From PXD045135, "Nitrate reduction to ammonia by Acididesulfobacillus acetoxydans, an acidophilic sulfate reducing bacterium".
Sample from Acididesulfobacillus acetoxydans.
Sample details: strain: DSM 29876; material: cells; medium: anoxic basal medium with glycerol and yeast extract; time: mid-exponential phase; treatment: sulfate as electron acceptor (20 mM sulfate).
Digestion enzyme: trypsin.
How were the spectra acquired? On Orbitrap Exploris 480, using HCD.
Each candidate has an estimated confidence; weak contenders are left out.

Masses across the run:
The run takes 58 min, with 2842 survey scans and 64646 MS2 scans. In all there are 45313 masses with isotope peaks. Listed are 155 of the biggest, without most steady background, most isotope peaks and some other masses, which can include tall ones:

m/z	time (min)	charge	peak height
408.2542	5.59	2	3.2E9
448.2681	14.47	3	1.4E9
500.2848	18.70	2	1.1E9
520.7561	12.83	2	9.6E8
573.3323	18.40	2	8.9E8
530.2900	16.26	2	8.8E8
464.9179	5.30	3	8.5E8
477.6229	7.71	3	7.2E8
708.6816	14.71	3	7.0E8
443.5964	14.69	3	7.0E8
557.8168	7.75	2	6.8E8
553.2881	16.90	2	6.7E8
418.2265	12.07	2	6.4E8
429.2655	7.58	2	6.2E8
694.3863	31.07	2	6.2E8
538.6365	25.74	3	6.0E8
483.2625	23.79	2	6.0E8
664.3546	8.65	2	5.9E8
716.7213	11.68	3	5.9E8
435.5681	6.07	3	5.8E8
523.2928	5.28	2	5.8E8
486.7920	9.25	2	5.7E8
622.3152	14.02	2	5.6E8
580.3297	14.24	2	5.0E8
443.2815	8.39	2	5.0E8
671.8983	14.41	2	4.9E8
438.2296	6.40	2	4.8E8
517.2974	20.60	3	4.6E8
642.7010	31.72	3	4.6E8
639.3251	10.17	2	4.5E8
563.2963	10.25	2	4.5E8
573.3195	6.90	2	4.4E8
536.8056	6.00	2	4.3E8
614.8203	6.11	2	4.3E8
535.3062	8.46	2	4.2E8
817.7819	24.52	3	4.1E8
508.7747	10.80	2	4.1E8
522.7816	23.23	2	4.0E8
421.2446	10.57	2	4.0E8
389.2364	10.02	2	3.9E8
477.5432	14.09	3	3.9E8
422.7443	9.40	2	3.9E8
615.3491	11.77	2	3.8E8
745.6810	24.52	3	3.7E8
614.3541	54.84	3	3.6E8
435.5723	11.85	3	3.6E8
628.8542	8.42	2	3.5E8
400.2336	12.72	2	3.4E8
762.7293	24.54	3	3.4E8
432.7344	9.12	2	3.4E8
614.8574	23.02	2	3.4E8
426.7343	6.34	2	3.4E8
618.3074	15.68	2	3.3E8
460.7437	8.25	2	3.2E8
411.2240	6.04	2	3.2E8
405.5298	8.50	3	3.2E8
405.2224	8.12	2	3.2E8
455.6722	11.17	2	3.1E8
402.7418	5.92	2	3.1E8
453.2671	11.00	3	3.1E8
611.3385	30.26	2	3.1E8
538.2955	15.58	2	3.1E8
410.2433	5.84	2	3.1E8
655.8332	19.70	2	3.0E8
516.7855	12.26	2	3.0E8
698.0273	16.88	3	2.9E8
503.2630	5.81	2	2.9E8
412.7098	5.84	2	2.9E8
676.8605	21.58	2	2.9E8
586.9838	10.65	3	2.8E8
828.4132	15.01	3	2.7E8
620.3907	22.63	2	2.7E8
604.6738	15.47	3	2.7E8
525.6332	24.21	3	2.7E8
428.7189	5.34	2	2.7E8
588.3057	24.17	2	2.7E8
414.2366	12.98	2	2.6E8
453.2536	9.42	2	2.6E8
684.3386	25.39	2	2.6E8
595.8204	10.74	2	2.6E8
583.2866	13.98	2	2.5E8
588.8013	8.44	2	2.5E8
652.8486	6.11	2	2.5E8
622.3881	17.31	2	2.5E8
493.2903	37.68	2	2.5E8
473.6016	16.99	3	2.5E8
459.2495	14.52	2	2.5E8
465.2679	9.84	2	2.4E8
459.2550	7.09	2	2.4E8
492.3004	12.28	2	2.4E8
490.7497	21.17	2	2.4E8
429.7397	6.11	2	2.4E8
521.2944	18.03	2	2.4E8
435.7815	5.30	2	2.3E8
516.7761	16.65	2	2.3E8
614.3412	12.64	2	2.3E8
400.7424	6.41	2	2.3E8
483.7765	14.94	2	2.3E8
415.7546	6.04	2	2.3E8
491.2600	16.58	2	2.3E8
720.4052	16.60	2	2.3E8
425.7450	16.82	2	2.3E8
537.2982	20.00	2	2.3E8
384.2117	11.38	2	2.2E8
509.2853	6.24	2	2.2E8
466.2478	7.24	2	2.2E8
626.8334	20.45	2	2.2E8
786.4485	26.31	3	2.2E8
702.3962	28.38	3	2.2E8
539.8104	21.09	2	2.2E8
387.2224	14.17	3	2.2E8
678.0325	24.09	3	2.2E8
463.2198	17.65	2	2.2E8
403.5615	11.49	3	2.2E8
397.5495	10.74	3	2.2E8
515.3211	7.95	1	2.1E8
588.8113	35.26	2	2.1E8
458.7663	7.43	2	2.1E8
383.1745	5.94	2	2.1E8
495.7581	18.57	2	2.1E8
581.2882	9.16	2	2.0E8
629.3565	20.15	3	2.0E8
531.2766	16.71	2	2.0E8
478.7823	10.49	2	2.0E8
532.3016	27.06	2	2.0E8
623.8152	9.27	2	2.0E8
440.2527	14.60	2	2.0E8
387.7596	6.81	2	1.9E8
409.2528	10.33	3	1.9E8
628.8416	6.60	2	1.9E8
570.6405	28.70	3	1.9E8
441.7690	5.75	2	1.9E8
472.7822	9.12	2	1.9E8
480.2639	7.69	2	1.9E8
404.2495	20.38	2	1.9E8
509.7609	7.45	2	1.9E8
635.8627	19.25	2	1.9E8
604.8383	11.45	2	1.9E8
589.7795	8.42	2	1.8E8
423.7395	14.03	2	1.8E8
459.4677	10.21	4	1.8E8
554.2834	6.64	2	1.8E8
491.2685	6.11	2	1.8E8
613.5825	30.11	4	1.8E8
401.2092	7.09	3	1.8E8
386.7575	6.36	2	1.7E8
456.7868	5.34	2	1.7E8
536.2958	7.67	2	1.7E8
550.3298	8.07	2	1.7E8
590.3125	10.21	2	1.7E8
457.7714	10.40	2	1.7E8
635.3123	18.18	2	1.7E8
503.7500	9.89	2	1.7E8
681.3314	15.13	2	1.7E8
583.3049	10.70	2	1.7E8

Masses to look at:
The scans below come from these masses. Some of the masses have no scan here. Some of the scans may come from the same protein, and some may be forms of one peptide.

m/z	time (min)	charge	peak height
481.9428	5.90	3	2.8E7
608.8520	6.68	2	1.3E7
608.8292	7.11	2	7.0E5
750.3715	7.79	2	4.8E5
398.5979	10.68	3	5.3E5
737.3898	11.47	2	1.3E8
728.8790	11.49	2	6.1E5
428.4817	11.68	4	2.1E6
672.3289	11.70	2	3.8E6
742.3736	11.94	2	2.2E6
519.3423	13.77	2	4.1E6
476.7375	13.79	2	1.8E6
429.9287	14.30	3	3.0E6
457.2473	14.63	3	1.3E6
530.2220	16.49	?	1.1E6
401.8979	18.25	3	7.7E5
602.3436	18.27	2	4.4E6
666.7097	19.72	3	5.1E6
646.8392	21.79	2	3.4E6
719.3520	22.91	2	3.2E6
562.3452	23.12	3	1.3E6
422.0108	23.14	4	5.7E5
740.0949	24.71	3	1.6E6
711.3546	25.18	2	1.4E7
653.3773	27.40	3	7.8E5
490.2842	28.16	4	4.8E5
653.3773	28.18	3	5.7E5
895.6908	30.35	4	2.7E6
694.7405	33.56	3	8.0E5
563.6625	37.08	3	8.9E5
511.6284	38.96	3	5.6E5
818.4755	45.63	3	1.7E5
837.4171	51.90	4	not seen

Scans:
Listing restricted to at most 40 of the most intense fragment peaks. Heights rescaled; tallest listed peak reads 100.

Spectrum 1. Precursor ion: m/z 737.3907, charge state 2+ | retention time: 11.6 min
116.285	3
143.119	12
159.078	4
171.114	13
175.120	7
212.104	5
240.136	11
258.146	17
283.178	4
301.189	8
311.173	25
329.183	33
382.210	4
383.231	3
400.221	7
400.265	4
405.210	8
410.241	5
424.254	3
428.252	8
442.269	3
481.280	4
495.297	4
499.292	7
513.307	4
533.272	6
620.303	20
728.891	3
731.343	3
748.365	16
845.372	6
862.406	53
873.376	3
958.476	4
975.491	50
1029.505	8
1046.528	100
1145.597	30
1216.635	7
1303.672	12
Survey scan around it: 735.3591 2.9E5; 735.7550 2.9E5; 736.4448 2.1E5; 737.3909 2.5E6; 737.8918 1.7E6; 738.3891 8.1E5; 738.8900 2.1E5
Potential peptides:
#1 VASAVALNQSQTER: 99%
Peaks accounted for: y1 at 175.12; y3 at 405.21; y4 at 533.27; y5 at 620.30; y6 at 748.37; y7 at 862.41; y8 at 975.49; y9 at 1046.53; y10 at 1145.60; y11 at 1216.64; y12 at 1303.67; b2 at 171.11; b3 at 258.15; b4 at 329.18; b5 at 428.25; b6 at 499.29; y7-NH3 at 845.37; y9-NH3 at 1029.51; b3-H2O at 240.14; b4-H2O at 311.17; b5-H2O at 410.24; b6-H2O at 481.28; a2 at 143.12; a4 at 301.19; int(AS) at 159.08

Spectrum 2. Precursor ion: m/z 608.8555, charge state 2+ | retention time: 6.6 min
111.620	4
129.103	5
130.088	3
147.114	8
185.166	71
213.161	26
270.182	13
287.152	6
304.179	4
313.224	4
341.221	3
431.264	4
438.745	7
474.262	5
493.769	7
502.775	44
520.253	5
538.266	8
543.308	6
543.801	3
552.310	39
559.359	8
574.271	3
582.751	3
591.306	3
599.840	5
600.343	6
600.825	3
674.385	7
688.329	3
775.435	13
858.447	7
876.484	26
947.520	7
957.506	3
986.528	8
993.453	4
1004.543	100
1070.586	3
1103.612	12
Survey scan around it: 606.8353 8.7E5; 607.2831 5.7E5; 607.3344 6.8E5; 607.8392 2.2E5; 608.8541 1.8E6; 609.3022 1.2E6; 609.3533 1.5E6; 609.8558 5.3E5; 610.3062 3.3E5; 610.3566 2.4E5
Potential peptides:
#1 IVGATTDKNGLK: 99%
Peaks accounted for: y1 at 147.11; y4 at 431.26; y5 at 559.36; y6 at 674.39; y7 at 775.44; y8 at 876.48; y8^2+ at 438.75; y9 at 947.52; y9^2+ at 474.26; y10 at 1004.54; y10^2+ at 502.78; y11 at 1103.61; y11^2+ at 552.31; b2 at 213.16; b3 at 270.18; b4 at 341.22; b10 at 957.51; b11 at 1070.59; y1-H2O at 129.10; y1-NH3 at 130.09; y10-H2O at 986.53; y10-H2O^2+ at 493.77; y11-NH3^2+ at 543.80; a2 at 185.17; a4 at 313.22; parent-NH3^2+ at 600.34

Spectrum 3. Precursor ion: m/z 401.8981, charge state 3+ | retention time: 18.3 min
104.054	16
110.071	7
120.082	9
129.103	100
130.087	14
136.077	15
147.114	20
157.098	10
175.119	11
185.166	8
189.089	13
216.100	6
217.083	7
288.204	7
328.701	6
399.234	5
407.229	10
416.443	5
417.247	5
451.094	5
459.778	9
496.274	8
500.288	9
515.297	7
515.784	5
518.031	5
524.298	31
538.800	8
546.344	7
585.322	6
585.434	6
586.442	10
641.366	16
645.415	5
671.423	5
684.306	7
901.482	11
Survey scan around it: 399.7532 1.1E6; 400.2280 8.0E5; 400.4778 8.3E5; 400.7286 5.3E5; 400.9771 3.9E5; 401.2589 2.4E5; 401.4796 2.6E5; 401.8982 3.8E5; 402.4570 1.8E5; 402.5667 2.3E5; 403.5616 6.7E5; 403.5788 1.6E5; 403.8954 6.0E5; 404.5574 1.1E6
Potential peptides:
#1 GVEIRELPYK: 90%
Peaks accounted for: y1 at 147.11; y3 at 407.23; y7^2+ at 459.78; y8^2+ at 524.30; b2 at 157.10; b7^2+ at 399.23; y1-NH3 at 130.09; y8-H2O^2+ at 515.30; y8-NH3^2+ at 515.78; a2 at 129.10; immonium Y at 136.08

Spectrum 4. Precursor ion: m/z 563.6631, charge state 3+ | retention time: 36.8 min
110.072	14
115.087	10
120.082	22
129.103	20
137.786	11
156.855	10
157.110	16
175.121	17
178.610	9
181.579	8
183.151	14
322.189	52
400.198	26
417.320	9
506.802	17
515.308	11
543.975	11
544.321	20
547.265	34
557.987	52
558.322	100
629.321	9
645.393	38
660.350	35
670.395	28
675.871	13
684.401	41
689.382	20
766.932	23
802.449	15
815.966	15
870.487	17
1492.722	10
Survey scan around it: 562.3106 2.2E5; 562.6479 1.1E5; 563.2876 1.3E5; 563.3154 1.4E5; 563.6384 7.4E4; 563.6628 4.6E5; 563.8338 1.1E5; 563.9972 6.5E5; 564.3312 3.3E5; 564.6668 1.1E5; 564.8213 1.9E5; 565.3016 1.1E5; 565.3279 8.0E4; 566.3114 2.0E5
Potential peptides:
#1 RQDFLPLIVREFR: 99%
Peaks accounted for: y1 at 175.12; y2 at 322.19; y8^2+ at 515.31; y10^2+ at 645.39; y12^2+ at 766.93; b3 at 400.20; b4 at 547.27; b5 at 660.35; b7 at 870.49; b11^2+ at 684.40; y1-H2O at 157.11; y5-NH3 at 689.38; y6-NH3 at 802.45; y8-NH3^2+ at 506.80; b11-NH3^2+ at 675.87; parent-NH3^3+ at 557.99; immonium F at 120.08; parent-NH3^3+ M+1 at 558.32

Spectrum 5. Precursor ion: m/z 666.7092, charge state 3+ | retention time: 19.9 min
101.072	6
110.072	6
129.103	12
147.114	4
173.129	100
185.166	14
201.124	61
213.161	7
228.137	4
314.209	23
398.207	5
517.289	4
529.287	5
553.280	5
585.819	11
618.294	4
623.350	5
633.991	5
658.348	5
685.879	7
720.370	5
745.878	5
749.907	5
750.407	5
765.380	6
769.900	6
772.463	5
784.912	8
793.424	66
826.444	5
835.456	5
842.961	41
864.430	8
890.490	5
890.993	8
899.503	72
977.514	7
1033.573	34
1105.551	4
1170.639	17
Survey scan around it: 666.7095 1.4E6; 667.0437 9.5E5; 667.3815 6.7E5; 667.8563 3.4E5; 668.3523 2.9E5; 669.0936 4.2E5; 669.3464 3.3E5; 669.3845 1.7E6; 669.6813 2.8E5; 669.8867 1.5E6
Potential peptides:
#1 TVLVSQTVHPEYREVLK: 99%
Peaks accounted for: y1 at 147.11; y8 at 1033.57; y8^2+ at 517.29; y9 at 1170.64; y9^2+ at 585.82; y11^2+ at 685.88; y12^2+ at 749.91; y13^2+ at 793.42; y14^2+ at 842.96; y15^2+ at 899.50; b2 at 201.12; b3 at 314.21; y1-H2O at 129.10; y13-NH3^2+ at 784.91; y15-H2O^2+ at 890.49; y15-NH3^2+ at 890.99; a2 at 173.13; int(VL-CO) at 185.17; int(VL) at 213.16; immonium Q at 101.07; immonium H at 110.07; y12^2+ M+1 at 750.41

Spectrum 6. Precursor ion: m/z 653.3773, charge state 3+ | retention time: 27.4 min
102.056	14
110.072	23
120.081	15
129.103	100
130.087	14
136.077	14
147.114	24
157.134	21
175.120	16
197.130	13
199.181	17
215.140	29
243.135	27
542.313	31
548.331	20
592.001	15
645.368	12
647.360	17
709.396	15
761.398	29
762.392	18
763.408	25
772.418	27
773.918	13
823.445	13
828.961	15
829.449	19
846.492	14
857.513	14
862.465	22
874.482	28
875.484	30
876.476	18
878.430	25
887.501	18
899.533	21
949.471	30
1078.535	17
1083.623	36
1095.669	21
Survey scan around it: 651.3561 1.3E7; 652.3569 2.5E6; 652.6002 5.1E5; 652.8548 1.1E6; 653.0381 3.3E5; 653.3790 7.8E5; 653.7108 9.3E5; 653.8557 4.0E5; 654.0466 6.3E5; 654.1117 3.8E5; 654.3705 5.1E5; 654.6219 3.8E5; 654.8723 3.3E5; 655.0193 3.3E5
Potential peptides:
#1 ALKVEGGMSEQELVKLVK: 90%
Peaks accounted for: y1 at 147.11; y13^2+ at 709.40; y14^2+ at 773.92; y15^2+ at 823.45; y16^2+ at 887.50; y16^3+ at 592.00; y1-H2O at 129.10; y1-NH3 at 130.09; a2 at 157.13; immonium E at 102.06

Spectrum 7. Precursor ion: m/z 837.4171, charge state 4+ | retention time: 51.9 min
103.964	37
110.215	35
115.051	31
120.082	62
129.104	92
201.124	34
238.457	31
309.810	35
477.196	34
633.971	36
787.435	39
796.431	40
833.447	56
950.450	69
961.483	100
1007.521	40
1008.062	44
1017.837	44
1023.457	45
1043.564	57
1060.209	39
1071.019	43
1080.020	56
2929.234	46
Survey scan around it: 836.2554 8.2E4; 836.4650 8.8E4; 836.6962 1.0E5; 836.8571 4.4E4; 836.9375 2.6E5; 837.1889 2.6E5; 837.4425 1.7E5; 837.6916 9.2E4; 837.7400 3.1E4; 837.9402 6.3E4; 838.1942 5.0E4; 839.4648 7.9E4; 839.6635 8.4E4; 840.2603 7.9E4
Potential peptides: no reliable match

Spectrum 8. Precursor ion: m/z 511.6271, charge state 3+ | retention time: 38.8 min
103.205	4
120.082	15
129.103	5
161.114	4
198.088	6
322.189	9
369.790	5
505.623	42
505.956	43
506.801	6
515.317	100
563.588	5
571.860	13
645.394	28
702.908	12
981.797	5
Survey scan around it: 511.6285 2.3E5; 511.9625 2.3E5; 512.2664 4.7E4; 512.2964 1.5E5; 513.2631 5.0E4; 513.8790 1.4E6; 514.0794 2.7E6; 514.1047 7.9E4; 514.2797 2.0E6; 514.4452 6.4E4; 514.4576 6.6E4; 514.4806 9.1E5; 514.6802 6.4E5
Relative to scan 4, the neutral mass is about 156.11 Da lighter. Shared peaks include scan 4's y2, y8^2+ and y10^2+.
Potential peptides:
#1 QDFLPLIVREFR: 90%
Peaks accounted for: y2 at 322.19; y8^2+ at 515.32; y9^2+ at 571.86; y10^2+ at 645.39; y11^2+ at 702.91; y8-NH3^2+ at 506.80; parent-H2O^3+ at 505.62; parent-NH3^3+ at 505.96; immonium F at 120.08

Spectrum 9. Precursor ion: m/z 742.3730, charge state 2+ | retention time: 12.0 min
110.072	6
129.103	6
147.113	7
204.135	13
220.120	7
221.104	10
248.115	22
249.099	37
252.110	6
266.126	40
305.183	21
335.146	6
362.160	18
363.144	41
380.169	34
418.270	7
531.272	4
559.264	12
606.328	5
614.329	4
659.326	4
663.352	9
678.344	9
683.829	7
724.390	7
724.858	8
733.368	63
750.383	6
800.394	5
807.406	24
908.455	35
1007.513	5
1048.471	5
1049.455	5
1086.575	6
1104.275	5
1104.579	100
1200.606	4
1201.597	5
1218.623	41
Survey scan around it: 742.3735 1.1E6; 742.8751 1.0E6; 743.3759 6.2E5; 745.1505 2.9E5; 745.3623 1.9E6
Potential peptides:
#1 QHNPVTGSGGMLTGK: 99%
Peaks accounted for: y1 at 147.11; y2 at 204.14; y3 at 305.18; y4 at 418.27; y6 at 606.33; y7 at 663.35; y8 at 750.38; y9 at 807.41; y10 at 908.46; y12 at 1104.58; y13 at 1218.62; y14^2+ at 678.34; b2 at 266.13; b3 at 380.17; y1-H2O at 129.10; y12-H2O at 1086.58; y13-H2O at 1200.61; y13-NH3 at 1201.60; b2-H2O at 248.12; b2-NH3 at 249.10; b3-H2O at 362.16; b3-NH3 at 363.14; b5-NH3 at 559.26; b6-H2O at 659.33; b11-H2O at 1048.47; b11-NH3 at 1049.46; parent-H2O^2+ at 733.37; int(HN) at 252.11; immonium H at 110.07

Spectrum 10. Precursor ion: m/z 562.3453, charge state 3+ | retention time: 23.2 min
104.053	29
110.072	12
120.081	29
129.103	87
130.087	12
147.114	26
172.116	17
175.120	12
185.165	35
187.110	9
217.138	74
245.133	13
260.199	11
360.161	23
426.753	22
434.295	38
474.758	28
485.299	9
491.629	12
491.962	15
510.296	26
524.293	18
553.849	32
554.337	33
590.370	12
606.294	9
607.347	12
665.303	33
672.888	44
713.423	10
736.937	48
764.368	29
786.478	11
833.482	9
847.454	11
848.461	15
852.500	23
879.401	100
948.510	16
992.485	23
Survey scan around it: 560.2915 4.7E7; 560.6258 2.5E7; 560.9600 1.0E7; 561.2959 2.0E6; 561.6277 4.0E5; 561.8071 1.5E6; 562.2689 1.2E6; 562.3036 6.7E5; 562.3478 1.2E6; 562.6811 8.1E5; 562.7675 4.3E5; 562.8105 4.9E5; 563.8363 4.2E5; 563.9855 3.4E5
Potential peptides:
#1 LVKTNFDLRPAGIIK: 90%
Peaks accounted for: y1 at 147.11; y2 at 260.20; y8^2+ at 434.30; y12^2+ at 672.89; y13^2+ at 736.94; y13^3+ at 491.63; y14^2+ at 786.48; b13^2+ at 713.42; y1-H2O at 129.10; y1-NH3 at 130.09; a2 at 185.17; immonium F at 120.08; y13^3+ M+1 at 491.96
Further peaks fit a co-eluting peptide: MLDVNNFDR (2+), giving y1 at 175.12; b2 at 245.13; b3 at 360.16; y5 at 665.30; y6 at 764.37; y7 at 879.40; y8 at 992.49

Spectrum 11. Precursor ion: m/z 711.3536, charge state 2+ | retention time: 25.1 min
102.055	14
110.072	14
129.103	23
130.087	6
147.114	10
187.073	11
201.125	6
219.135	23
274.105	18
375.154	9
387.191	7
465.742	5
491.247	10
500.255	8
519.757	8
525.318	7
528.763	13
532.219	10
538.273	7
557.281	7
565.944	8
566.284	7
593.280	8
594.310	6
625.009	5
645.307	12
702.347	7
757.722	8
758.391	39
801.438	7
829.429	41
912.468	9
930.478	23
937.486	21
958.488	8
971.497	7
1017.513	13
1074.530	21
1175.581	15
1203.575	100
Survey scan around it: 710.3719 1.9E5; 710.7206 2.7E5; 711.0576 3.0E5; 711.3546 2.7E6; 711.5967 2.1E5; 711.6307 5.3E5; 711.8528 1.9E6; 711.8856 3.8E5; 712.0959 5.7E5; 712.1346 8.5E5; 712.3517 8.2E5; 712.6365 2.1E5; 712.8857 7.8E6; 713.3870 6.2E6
Potential peptides:
#1 MREDLLATSGELS: 99%
Peaks accounted for: y2 at 219.14; y6 at 593.28; b4 at 532.22; b5 at 645.31; b6 at 758.39; b7 at 829.43; b8 at 930.48; b8^2+ at 465.74; b9 at 1017.51; b10 at 1074.53; b11 at 1203.58; y2-H2O at 201.13; y4-H2O at 387.19; b8-H2O at 912.47; b9-H2O^2+ at 500.26; b10-H2O^2+ at 528.76; a7 at 801.44; a11 at 1175.58; parent-H2O^2+ at 702.35; int(GE) at 187.07; int(SGE) at 274.11; int(TSGE) at 375.15; immonium E at 102.06

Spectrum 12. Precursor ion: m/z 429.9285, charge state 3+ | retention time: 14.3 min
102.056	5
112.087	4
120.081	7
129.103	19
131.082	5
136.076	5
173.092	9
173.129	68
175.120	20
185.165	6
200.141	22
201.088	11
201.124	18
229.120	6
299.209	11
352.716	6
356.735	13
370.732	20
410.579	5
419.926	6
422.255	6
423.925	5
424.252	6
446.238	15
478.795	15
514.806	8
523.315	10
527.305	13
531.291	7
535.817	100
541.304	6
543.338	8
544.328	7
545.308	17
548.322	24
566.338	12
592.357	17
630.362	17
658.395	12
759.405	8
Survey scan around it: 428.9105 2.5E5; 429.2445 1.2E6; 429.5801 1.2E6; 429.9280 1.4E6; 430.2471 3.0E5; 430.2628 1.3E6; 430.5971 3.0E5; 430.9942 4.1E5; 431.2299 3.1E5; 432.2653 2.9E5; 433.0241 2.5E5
Potential peptides:
#1 SLNLRRPIYR: 90%
Peaks accounted for: y1 at 175.12; y4 at 548.32; y5^2+ at 352.72; y8^2+ at 544.33; b2 at 201.12; b6^2+ at 370.73; y4-NH3 at 531.29; y6-NH3^2+ at 422.26; y7-NH3^2+ at 478.80; y8-NH3^2+ at 535.82; y9-NH3^2+ at 592.36; b5-H2O at 566.34; a2 at 173.13; parent-H2O^3+ at 423.93; parent-NH3^3+ at 424.25; immonium R-NH3 at 112.09; immonium Y at 136.08

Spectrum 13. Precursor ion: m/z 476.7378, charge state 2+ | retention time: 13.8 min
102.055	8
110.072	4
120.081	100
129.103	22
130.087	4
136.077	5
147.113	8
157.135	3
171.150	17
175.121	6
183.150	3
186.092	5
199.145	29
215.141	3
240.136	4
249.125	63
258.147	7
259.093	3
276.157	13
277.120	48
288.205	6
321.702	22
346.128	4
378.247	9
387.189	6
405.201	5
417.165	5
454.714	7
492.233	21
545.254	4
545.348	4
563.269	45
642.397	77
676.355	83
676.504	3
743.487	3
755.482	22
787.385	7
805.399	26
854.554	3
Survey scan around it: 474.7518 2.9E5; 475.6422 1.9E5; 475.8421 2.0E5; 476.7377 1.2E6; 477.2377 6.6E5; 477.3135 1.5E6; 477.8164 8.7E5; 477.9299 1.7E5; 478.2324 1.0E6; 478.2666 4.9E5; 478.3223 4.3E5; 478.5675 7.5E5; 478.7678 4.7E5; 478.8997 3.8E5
Potential peptides:
#1 FEIASEEK: 99%
Peaks accounted for: y1 at 147.11; y2 at 276.16; y3 at 405.20; y4 at 492.23; y5 at 563.27; y6 at 676.36; y7 at 805.40; b2 at 277.12; y1-H2O at 129.10; y1-NH3 at 130.09; y2-H2O at 258.15; y3-H2O at 387.19; y7-H2O at 787.39; a2 at 249.13; int(EE) at 259.09; int(SEE) at 346.13; int(ASEE) at 417.17; immonium E at 102.06; immonium F at 120.08

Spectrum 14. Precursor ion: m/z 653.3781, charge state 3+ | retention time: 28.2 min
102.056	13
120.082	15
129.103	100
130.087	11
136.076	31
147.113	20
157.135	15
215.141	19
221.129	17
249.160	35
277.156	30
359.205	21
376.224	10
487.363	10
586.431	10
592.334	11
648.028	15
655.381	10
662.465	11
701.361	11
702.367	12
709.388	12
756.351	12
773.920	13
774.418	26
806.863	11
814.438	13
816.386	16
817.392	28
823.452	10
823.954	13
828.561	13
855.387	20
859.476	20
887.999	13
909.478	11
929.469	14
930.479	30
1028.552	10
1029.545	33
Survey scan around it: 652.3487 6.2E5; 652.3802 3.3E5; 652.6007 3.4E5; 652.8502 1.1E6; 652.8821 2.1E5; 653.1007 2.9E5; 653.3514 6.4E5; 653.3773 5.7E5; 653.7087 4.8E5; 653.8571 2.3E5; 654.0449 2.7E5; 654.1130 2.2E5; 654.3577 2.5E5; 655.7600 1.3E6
The same precursor as scan 6. Shared peaks include that scan's y1, y13^2+, y14^2+ and y15^2+.
Potential peptides:
#1 ALKVEGGMSEQELVKLVK: 90%
Peaks accounted for: y1 at 147.11; y4 at 487.36; y5 at 586.43; y7 at 828.56; y13^2+ at 709.39; y14^2+ at 773.92; y15^2+ at 823.45; b7 at 655.38; y1-H2O at 129.10; y1-NH3 at 130.09; y15-H2O^2+ at 814.44; a2 at 157.14; immonium E at 102.06; y15^2+ M+1 at 823.95
Further peaks fit a co-eluting peptide: LYVLDNIDPSR (2+), giving b2 at 277.16; y3 at 359.21; b3 at 376.22; y6 at 701.36; y7 at 816.39; y8 at 929.47

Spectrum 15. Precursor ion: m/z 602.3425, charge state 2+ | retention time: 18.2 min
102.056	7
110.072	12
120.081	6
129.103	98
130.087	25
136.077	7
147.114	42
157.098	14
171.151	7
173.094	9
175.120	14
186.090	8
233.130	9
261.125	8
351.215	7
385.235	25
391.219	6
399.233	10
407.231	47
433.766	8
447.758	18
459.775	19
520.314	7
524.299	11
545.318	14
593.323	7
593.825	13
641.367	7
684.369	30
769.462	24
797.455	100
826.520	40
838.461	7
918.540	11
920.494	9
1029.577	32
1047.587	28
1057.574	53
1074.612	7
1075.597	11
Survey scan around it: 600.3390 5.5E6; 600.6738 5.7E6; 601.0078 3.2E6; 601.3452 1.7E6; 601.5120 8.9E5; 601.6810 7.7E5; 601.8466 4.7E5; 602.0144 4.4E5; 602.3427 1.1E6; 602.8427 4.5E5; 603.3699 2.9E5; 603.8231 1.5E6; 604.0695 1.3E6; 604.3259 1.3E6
The same neutral mass as scan 3, at another charge and at about the same time. Shared peaks include that scan's b2, b7^2+, y1, y3, y7^2+ and y8^2+.
Potential peptides:
#1 GVEIRELPYK: 99%
Peaks accounted for: y1 at 147.11; y3 at 407.23; y4 at 520.31; y7 at 918.54; y7^2+ at 459.78; y8 at 1047.59; y8^2+ at 524.30; b2 at 157.10; b6 at 684.37; b7 at 797.46; b7^2+ at 399.23; b8^2+ at 447.76; b9 at 1057.57; y1-NH3 at 130.09; y8-H2O at 1029.58; a2 at 129.10; a7 at 769.46; parent-NH3^2+ at 593.83; int(PY-CO) at 233.13; int(PY) at 261.13; immonium E at 102.06; immonium Y at 136.08

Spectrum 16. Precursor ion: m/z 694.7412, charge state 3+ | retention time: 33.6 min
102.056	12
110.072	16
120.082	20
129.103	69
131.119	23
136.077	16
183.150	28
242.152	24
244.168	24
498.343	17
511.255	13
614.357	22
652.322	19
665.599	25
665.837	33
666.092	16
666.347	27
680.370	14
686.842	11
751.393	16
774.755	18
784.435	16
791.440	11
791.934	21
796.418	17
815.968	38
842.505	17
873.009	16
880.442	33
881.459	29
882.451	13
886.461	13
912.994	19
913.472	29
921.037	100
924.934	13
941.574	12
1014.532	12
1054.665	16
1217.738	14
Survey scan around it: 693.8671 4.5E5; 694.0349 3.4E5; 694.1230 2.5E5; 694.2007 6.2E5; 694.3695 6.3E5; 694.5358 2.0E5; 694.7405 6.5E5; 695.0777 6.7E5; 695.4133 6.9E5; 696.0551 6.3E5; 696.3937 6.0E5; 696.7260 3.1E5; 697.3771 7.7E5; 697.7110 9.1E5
Potential peptides:
#1 IQPIGQDLYLVDKTPLLR: 90%
Peaks accounted for: y4 at 498.34; y7 at 842.51; y8 at 941.57; y9 at 1054.67; y10 at 1217.74; y14^2+ at 815.97; y16^2+ at 921.04; y16^3+ at 614.36; b2 at 242.15; b14-NH3^2+ at 784.44; int(PIGQD) at 511.26; immonium Y at 136.08

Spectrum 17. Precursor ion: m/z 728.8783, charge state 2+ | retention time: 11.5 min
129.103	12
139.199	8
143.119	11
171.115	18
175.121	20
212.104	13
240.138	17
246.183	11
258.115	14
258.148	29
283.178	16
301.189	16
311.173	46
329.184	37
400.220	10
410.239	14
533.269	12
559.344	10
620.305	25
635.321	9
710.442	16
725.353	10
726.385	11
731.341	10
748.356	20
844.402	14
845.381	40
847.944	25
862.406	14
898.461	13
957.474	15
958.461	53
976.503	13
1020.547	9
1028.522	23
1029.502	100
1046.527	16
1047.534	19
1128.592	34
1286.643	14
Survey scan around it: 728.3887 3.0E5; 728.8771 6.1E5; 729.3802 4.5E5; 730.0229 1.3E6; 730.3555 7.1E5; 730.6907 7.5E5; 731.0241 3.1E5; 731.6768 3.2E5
Potential peptides: not identified

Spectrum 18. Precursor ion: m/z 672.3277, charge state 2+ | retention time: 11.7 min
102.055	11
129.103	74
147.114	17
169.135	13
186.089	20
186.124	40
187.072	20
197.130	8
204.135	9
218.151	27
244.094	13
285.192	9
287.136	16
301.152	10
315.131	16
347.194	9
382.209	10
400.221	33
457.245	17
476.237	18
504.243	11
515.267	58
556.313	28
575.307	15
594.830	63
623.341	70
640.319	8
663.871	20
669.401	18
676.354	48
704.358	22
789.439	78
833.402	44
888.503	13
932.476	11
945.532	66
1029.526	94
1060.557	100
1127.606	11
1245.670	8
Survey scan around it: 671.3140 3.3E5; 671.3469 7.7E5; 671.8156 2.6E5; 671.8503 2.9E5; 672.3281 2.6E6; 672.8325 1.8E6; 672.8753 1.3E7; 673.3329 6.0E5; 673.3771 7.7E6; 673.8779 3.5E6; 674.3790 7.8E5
Potential peptides:
#1 AGGEPVESLNGEGK: 99%
Peaks accounted for: y1 at 147.11; y2 at 204.14; y5 at 504.24; y7 at 704.36; y8 at 833.40; y9 at 932.48; y10 at 1029.53; y10^2+ at 515.27; b3 at 186.09; b4 at 315.13; y1-H2O at 129.10; y2-H2O at 186.12; a4 at 287.14; int(GGE) at 244.09; immonium E at 102.06

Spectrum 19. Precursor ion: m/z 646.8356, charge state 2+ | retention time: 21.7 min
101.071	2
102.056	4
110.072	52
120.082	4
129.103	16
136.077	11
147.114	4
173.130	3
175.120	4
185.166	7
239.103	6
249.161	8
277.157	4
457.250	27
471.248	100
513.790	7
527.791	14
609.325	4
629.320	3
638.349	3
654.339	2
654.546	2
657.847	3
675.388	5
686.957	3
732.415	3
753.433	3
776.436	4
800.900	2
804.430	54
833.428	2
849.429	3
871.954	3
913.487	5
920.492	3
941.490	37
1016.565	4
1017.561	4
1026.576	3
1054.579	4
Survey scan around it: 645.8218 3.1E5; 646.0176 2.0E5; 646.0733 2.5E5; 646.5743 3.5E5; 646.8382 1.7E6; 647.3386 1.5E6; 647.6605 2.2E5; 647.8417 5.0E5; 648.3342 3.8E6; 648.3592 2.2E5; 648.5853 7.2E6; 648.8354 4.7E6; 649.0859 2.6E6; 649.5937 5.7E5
Potential peptides:
#1 LRELYEHIYG: 95%
Peaks accounted for: y2 at 239.10; b5 at 675.39; b6 at 804.43; b7 at 941.49; b7^2+ at 471.25; b8 at 1054.58; b8^2+ at 527.79; b9^2+ at 609.33; a6 at 776.44; a8 at 1026.58; int(LY-CO) at 249.16; int(LY) at 277.16; immonium E at 102.06; immonium H at 110.07; immonium Y at 136.08

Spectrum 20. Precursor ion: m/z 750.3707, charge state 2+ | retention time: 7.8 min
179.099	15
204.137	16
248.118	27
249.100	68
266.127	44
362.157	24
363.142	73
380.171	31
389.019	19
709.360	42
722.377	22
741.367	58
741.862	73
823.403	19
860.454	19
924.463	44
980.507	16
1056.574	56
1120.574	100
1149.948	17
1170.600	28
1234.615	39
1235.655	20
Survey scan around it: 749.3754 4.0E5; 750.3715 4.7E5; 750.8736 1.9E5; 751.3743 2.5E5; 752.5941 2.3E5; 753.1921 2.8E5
Against scan 9, this peptide measures about 16.00 Da heavier. Recurring here: scan 9's b2, b3 and y2. Shifted by that mass: that scan's y9 to 823.40, y10 to 924.46, y12 to 1120.57, y13 to 1234.62.
Potential peptides:
#1 QHNPVTGSGGM(+15.99)LTGK: 90%
Peaks accounted for: y2 at 204.14; y9 at 823.40; y10 at 924.46; y12 at 1120.57; y13 at 1234.62; b2 at 266.13; b3 at 380.17; y10-CH4SO at 860.45; y12-CH4SO at 1056.57; b2-H2O at 248.12; b2-NH3 at 249.10; b3-H2O at 362.16; b3-NH3 at 363.14; parent-H2O^2+ at 741.37; parent-NH3^2+ at 741.86

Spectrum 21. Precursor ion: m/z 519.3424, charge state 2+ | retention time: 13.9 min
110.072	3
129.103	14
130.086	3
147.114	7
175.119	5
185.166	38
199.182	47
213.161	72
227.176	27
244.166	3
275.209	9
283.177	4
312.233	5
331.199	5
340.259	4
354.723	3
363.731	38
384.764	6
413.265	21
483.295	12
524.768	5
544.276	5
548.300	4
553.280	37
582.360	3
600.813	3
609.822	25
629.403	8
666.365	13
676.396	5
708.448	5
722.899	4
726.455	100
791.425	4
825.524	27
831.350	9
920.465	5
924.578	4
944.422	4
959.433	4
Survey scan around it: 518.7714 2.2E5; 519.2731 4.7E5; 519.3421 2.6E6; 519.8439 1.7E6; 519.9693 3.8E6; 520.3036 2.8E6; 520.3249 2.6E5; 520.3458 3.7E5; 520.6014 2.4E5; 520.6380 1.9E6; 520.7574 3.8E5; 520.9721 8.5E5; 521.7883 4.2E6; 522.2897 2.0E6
Potential peptides:
#1 LVVPGKLSPK: 99%
Peaks accounted for: y1 at 147.11; y2 at 244.17; y3 at 331.20; y6 at 629.40; y7 at 726.46; y7^2+ at 363.73; y8 at 825.52; y8^2+ at 413.27; b2 at 213.16; b3 at 312.23; y1-H2O at 129.10; y1-NH3 at 130.09; y7-H2O at 708.45; y7-H2O^2+ at 354.72; a2 at 185.17; int(PGK) at 283.18; int(PGKLS) at 483.30

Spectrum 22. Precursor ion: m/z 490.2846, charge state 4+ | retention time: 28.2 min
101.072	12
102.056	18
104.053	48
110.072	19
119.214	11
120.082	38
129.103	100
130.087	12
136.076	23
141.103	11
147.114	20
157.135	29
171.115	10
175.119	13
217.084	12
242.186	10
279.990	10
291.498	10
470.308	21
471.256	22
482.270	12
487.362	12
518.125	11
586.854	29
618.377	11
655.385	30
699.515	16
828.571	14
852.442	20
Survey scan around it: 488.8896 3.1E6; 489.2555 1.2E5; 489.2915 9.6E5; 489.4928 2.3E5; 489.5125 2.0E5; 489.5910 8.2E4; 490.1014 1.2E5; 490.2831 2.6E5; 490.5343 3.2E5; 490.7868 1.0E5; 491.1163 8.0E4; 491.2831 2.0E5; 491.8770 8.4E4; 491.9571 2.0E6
Same neutral mass as scan 14, in a different charge state and at about the same time. Recurring here: that scan's b7, y1, y4 and y7.
Potential peptides:
#1 ALKVEGGMSEQELVKLVK: 90%
Peaks accounted for: y1 at 147.11; y4 at 487.36; y6 at 699.52; y7 at 828.57; y10^2+ at 586.85; b7 at 655.39; y1-H2O at 129.10; y1-NH3 at 130.09; y8-NH3^2+ at 470.31; a2 at 157.14; immonium Q at 101.07; immonium E at 102.06; immonium M at 104.05

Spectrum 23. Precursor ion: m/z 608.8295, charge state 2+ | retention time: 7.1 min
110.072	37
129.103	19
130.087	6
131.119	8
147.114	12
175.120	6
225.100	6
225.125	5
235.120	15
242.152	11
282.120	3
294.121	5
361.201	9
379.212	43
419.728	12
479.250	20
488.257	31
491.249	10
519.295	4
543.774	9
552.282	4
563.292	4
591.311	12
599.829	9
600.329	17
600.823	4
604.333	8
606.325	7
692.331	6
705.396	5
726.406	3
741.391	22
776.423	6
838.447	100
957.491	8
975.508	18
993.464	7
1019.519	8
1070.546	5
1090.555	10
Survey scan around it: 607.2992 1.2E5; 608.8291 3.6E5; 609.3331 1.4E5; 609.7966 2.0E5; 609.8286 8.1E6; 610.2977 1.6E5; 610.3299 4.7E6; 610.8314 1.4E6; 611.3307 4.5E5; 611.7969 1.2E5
Potential peptides:
#1 LQHPHISAGEK: 99%
Peaks accounted for: y1 at 147.11; y5 at 491.25; y6 at 604.33; y7 at 741.39; y8 at 838.45; y8^2+ at 419.73; y9 at 975.51; y9^2+ at 488.26; y10^2+ at 552.28; b2 at 242.15; b3 at 379.21; b6 at 726.41; b10 at 1070.55; y1-H2O at 129.10; y1-NH3 at 130.09; y9-H2O at 957.49; y9-H2O^2+ at 479.25; y10-NH3^2+ at 543.77; b2-NH3 at 225.13; b3-H2O at 361.20; parent-H2O^2+ at 599.83; int(HP) at 235.12; immonium H at 110.07

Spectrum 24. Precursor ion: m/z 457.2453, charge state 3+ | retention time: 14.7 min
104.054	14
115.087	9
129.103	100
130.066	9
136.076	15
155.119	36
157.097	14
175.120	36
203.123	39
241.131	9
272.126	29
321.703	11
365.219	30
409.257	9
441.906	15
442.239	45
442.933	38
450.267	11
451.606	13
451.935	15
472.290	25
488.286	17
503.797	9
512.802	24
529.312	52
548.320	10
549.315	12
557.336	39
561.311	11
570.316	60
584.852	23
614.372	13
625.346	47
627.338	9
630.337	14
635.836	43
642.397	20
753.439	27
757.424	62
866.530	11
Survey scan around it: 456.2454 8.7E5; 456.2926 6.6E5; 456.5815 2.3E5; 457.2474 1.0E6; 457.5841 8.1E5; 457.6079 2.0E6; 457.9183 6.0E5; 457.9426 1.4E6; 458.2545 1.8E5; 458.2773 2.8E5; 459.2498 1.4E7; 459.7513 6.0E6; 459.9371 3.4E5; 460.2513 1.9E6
Potential peptides:
#1 VMDGTIKHALER: 90%
Peaks accounted for: y1 at 175.12; y4 at 488.29; y5 at 625.35; y6 at 753.44; y7 at 866.53; y9^2+ at 512.80; y10^2+ at 570.32; y11^2+ at 635.84; y9-H2O^2+ at 503.80; y10-H2O^2+ at 561.31; a2 at 203.12; immonium M at 104.05

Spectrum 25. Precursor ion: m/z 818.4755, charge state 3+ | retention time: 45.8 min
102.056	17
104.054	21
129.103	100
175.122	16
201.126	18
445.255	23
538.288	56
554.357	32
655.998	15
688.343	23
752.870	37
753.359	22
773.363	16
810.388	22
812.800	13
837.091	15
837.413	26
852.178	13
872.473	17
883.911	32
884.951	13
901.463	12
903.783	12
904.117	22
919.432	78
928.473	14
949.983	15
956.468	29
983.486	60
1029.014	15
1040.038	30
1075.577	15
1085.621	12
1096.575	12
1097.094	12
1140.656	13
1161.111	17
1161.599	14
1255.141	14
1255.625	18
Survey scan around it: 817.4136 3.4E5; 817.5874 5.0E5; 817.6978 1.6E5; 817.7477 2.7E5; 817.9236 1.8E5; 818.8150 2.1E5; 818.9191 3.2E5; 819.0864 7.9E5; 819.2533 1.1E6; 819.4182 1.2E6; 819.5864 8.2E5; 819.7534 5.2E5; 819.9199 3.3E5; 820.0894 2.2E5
Potential peptides:
#1 IGISSVEELFRDIPEPVRLKR: 60%
Peaks accounted for: y1 at 175.12; y9^2+ at 554.36; y18^2+ at 1085.62; b10 at 1075.58; parent-NH3^3+ at 812.80; immonium E at 102.06

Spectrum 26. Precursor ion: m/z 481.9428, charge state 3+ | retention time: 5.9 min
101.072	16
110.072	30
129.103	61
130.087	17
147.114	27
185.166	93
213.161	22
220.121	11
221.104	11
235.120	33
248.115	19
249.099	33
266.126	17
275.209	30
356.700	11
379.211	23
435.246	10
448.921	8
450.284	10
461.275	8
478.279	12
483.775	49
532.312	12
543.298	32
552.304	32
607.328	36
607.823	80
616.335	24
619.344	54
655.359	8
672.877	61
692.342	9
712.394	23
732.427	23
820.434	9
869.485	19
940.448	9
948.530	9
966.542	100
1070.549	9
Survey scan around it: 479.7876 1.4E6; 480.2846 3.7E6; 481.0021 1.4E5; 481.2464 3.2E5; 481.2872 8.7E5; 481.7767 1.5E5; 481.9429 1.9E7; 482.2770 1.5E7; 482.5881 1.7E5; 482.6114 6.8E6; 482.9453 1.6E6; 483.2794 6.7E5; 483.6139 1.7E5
Potential peptides:
#1 VLQHPHISAGEKK: 99%
Peaks accounted for: y1 at 147.11; y2 at 275.21; y4 at 461.28; y5 at 532.31; y6 at 619.34; y7 at 732.43; y8 at 869.49; y8^2+ at 435.25; y9 at 966.54; y9^2+ at 483.78; y10^2+ at 552.30; y11^2+ at 616.34; y12^2+ at 672.88; y12^3+ at 448.92; b2 at 213.16; b4 at 478.28; b6 at 712.39; b6^2+ at 356.70; y1-H2O at 129.10; y1-NH3 at 130.09; y9-H2O at 948.53; y10-H2O^2+ at 543.30; y11-H2O^2+ at 607.33; y11-NH3^2+ at 607.82; a2 at 185.17; a4 at 450.28; int(HP) at 235.12; int(QH) at 266.13; int(LQH) at 379.21; immonium Q at 101.07; immonium H at 110.07

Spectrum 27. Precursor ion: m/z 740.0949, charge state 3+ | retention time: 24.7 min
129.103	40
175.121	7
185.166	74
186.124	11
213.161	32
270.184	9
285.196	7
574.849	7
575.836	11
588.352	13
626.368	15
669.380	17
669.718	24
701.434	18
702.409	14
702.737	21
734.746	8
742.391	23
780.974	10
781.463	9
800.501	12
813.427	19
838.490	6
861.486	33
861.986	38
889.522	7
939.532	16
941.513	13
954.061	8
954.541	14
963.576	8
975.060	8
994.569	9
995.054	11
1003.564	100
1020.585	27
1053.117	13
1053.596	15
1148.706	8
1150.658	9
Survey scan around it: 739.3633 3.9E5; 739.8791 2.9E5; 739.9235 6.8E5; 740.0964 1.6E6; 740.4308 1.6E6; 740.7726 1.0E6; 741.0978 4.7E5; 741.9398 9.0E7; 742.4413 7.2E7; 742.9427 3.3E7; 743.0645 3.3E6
Against scan 2, the neutral mass is about 1001.57 Da heavier. Recurring here: that scan's b2 and b3. Shifted by that mass, divided by the ion's charge: scan 2's y1 to 1148.71 (y10 here), y8^2+ to 939.53 (y17^2+ here), y9^2+ to 975.06 (y18^2+ here), y10^2+ to 1003.56 (y19^2+ here).
Potential peptides:
#1 IVGATTDKNGLKGYVLTLQAR: 99%
Peaks accounted for: y1 at 175.12; y5 at 588.35; y6 at 701.43; y7 at 800.50; y8 at 963.58; y9 at 1020.59; y10 at 1148.71; y10^2+ at 574.85; y14^2+ at 780.97; y15^2+ at 838.49; y17^2+ at 939.53; y18^2+ at 975.06; y19^2+ at 1003.56; y19^3+ at 669.38; y20^2+ at 1053.12; b2 at 213.16; b3 at 270.18; y19-H2O^2+ at 994.57; y19-NH3^2+ at 995.05; a2 at 185.17; int(KG) at 186.12; y19^3+ M+1 at 669.72

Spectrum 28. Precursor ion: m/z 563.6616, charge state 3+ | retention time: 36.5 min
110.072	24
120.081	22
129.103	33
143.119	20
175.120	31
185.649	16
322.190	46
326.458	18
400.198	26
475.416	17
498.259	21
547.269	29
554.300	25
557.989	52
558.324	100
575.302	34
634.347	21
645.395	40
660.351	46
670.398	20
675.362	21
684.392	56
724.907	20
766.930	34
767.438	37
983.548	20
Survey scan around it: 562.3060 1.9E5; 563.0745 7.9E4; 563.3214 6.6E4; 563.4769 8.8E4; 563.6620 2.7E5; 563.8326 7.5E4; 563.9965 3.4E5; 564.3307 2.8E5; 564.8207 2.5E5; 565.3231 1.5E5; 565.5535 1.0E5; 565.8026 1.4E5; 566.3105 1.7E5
The same precursor as scan 4 and at about the same time. Recurring here: scan 4's b3, b4, b5, b11^2+, y1, y2, y10^2+ and y12^2+.
Potential peptides:
#1 RQDFLPLIVREFR: 99%
Peaks accounted for: y1 at 175.12; y2 at 322.19; y10^2+ at 645.40; y12^2+ at 766.93; b3 at 400.20; b4 at 547.27; b5 at 660.35; b11^2+ at 684.39; parent-NH3^3+ at 557.99; immonium F at 120.08; parent-NH3^3+ M+1 at 558.32; y12^2+ M+1 at 767.44

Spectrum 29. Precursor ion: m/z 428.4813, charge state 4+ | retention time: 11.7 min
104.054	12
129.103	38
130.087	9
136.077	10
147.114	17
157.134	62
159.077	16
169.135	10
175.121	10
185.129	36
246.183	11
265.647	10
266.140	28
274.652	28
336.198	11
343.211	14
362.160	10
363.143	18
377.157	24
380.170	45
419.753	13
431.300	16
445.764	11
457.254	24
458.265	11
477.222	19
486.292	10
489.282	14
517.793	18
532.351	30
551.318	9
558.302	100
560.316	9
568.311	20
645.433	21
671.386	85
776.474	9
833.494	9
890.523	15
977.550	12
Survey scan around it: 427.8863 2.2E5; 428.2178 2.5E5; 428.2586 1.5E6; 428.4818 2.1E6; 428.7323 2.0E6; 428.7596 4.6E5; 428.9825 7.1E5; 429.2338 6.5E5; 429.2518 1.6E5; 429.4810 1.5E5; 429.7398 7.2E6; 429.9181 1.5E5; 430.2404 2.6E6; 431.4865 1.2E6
Compared with scan 9, the neutral mass is about 227.16 Da heavier. Recurring here: that scan's b3 and y1. Shifted by that mass: that scan's y2 to 431.30 (y4 here), y3 to 532.35 (y5 here), y4 to 645.43 (y6 here), y6 to 833.49 (y8 here), y7 to 890.52 (y9 here).
Potential peptides:
#1 QHNPVTGSGGMLTGKVK: 99%
Peaks accounted for: y1 at 147.11; y2 at 246.18; y4 at 431.30; y5 at 532.35; y6 at 645.43; y7 at 776.47; y8 at 833.49; y9 at 890.52; y9^2+ at 445.76; y10 at 977.55; y10^2+ at 489.28; y11^2+ at 517.79; y12^2+ at 568.31; b3 at 380.17; b4 at 477.22; y1-H2O at 129.10; y1-NH3 at 130.09; b3-H2O at 362.16; b3-NH3 at 363.14; immonium M at 104.05

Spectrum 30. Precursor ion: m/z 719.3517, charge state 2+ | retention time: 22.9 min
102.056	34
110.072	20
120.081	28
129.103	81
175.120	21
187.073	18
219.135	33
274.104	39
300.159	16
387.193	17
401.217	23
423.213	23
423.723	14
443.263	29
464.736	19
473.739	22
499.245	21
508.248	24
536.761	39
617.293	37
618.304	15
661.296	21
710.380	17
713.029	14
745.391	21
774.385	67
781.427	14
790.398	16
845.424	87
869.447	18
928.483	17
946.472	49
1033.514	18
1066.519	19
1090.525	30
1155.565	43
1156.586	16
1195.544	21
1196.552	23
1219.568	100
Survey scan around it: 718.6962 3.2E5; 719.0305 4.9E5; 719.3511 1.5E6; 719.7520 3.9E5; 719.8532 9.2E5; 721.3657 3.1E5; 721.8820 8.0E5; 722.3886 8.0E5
Against scan 11, the neutral mass is about 16.00 Da heavier. The peaks in common include scan 11's y2. Moved by the same mass, divided by the ion's charge: that scan's b5 to 661.30, b6 to 774.39, b7 to 845.42, b8 to 946.47, b8^2+ to 473.74.
Potential peptides:
#1 M(+15.99)REDLLATSGELS: 99%
Peaks accounted for: y2 at 219.14; b5 at 661.30; b6 at 774.39; b7 at 845.42; b7^2+ at 423.21; b8 at 946.47; b8^2+ at 473.74; b10 at 1090.53; b11 at 1219.57; y4-H2O at 387.19; b7-CH4SO at 781.43; b8-H2O^2+ at 464.74; b9-H2O^2+ at 508.25; b10-H2O^2+ at 536.76; b11-CH4SO at 1155.57; int(GE) at 187.07; int(SGE) at 274.10; int(GEL) at 300.16; immonium E at 102.06
Further peaks fit a co-eluting peptide: RQMSVSTFEEITKSEPER (3+), giving y1 at 175.12; y3 at 401.22; y5 at 617.29; y6 at 745.39; b10 at 1195.54

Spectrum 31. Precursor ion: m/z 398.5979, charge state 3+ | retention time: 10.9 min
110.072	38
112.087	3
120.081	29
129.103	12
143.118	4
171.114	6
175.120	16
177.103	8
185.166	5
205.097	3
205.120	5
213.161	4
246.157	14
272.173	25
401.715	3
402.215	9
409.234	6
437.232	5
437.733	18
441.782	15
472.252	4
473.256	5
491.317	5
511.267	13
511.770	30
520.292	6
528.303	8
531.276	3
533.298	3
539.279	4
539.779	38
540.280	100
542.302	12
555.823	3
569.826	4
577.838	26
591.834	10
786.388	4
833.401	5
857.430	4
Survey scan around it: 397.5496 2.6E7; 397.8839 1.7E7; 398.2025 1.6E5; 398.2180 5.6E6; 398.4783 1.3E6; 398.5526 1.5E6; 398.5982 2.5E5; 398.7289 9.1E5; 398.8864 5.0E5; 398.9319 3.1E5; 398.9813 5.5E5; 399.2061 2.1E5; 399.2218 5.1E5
Compared with scan 21, the neutral mass is about 156.10 Da heavier. Recurring here: scan 21's b2. Moved by the same mass, divided by the ion's charge: scan 21's y7^2+ to 441.78 (y8^2+ here), y8^2+ to 491.32 (y9^2+ here).
Potential peptides:
#1 LVVPGKLSPKR: 90%
Peaks accounted for: y1 at 175.12; y8^2+ at 441.78; y9^2+ at 491.32; b2 at 213.16; a2 at 185.17; immonium R-NH3 at 112.09

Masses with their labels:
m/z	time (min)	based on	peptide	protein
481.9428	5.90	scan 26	VLQHPHISAGEKK	atpH
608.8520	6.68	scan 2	IVGATTDKNGLK	gcvPA
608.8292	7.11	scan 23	LQHPHISAGEK	atpH
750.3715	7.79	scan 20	QHNPVTGSGGM(+15.99)LTGK	L-erythro-3,5-diaminohexanoate dehydrogenase (A0A8S0XBM3)
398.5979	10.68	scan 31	LVVPGKLSPKR	pyrC
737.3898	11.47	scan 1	VASAVALNQSQTER	atpH
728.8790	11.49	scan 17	unassigned	-
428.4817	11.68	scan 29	QHNPVTGSGGMLTGKVK	L-erythro-3,5-diaminohexanoate dehydrogenase (A0A8S0XBM3)
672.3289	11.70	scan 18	AGGEPVESLNGEGK	pyrC
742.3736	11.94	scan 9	QHNPVTGSGGMLTGK	L-erythro-3,5-diaminohexanoate dehydrogenase (A0A8S0XBM3)
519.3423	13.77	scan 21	LVVPGKLSPK	pyrC
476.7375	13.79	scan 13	FEIASEEK	atpH
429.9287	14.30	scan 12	SLNLRRPIYR	metK
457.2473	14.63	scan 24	VMDGTIKHALER	atpH
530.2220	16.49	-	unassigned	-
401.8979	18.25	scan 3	GVEIRELPYK	gcvPA
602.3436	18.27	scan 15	GVEIRELPYK	gcvPA
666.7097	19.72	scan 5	TVLVSQTVHPEYREVLK	gcvPA
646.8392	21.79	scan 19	LRELYEHIYG	L-erythro-3,5-diaminohexanoate dehydrogenase (A0A8S0XBM3)
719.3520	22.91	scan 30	M(+15.99)REDLLATSGELS	atpH
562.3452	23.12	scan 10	LVKTNFDLRPAGIIK	metK
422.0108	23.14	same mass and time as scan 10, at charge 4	LVKTNFDLRPAGIIK	metK
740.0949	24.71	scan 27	IVGATTDKNGLKGYVLTLQAR	gcvPA
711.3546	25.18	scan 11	MREDLLATSGELS	atpH
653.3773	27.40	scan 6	ALKVEGGMSEQELVKLVK	gcvPA
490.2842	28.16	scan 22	ALKVEGGMSEQELVKLVK	gcvPA
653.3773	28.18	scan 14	ALKVEGGMSEQELVKLVK	gcvPA
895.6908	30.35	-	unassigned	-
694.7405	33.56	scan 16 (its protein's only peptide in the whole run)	IQPIGQDLYLVDKTPLLR	biotin synthase (A0A8S0XAJ5) (rests on one peptide)
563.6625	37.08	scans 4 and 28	RQDFLPLIVREFR	atpH
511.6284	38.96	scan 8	QDFLPLIVREFR	atpH
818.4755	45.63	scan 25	IGISSVEELFRDIPEPVRLKR (uncertain)	gcvPA, if the peptide is right
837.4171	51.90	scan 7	unassigned	-

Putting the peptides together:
- Scans 1, 4, 8, 11, 13, 23, 24, 26, 28 and 30: 8 peptides of ATP synthase subunit delta (atpH, A0A8S0W6C7). These scans cover residues 15-22, 47-59, 86-98, 112-125 and 160-184 of its 184 residues.
- Scans 2, 3, 5, 6, 14, 15, 22 and 27: 5 peptides of Probable glycine dehydrogenase (decarboxylating) subunit 1 (gcvPA, A0A8S0WHQ8). These scans cover residues 36-53, 152-168, 175-184 and 290-310 of its 443 residues. Scan 25 may belong here too.
- Scans 9, 19, 20 and 29: 3 peptides of L-erythro-3,5-diaminohexanoate dehydrogenase (DEACI_2072, A0A8S0XBM3). These scans cover residues 80-96 and 343-352 of its 352 residues.
- Scans 10 and 12: 2 peptides of S-adenosylmethionine synthase (metK, A0A8S0X6W3). These scans cover residues 340-364 of its 396 residues.
- Scans 18, 21 and 31: 3 peptides of Dihydroorotase (pyrC, A0A8S0W549). These scans cover residues 44-57 and 346-356 of its 444 residues.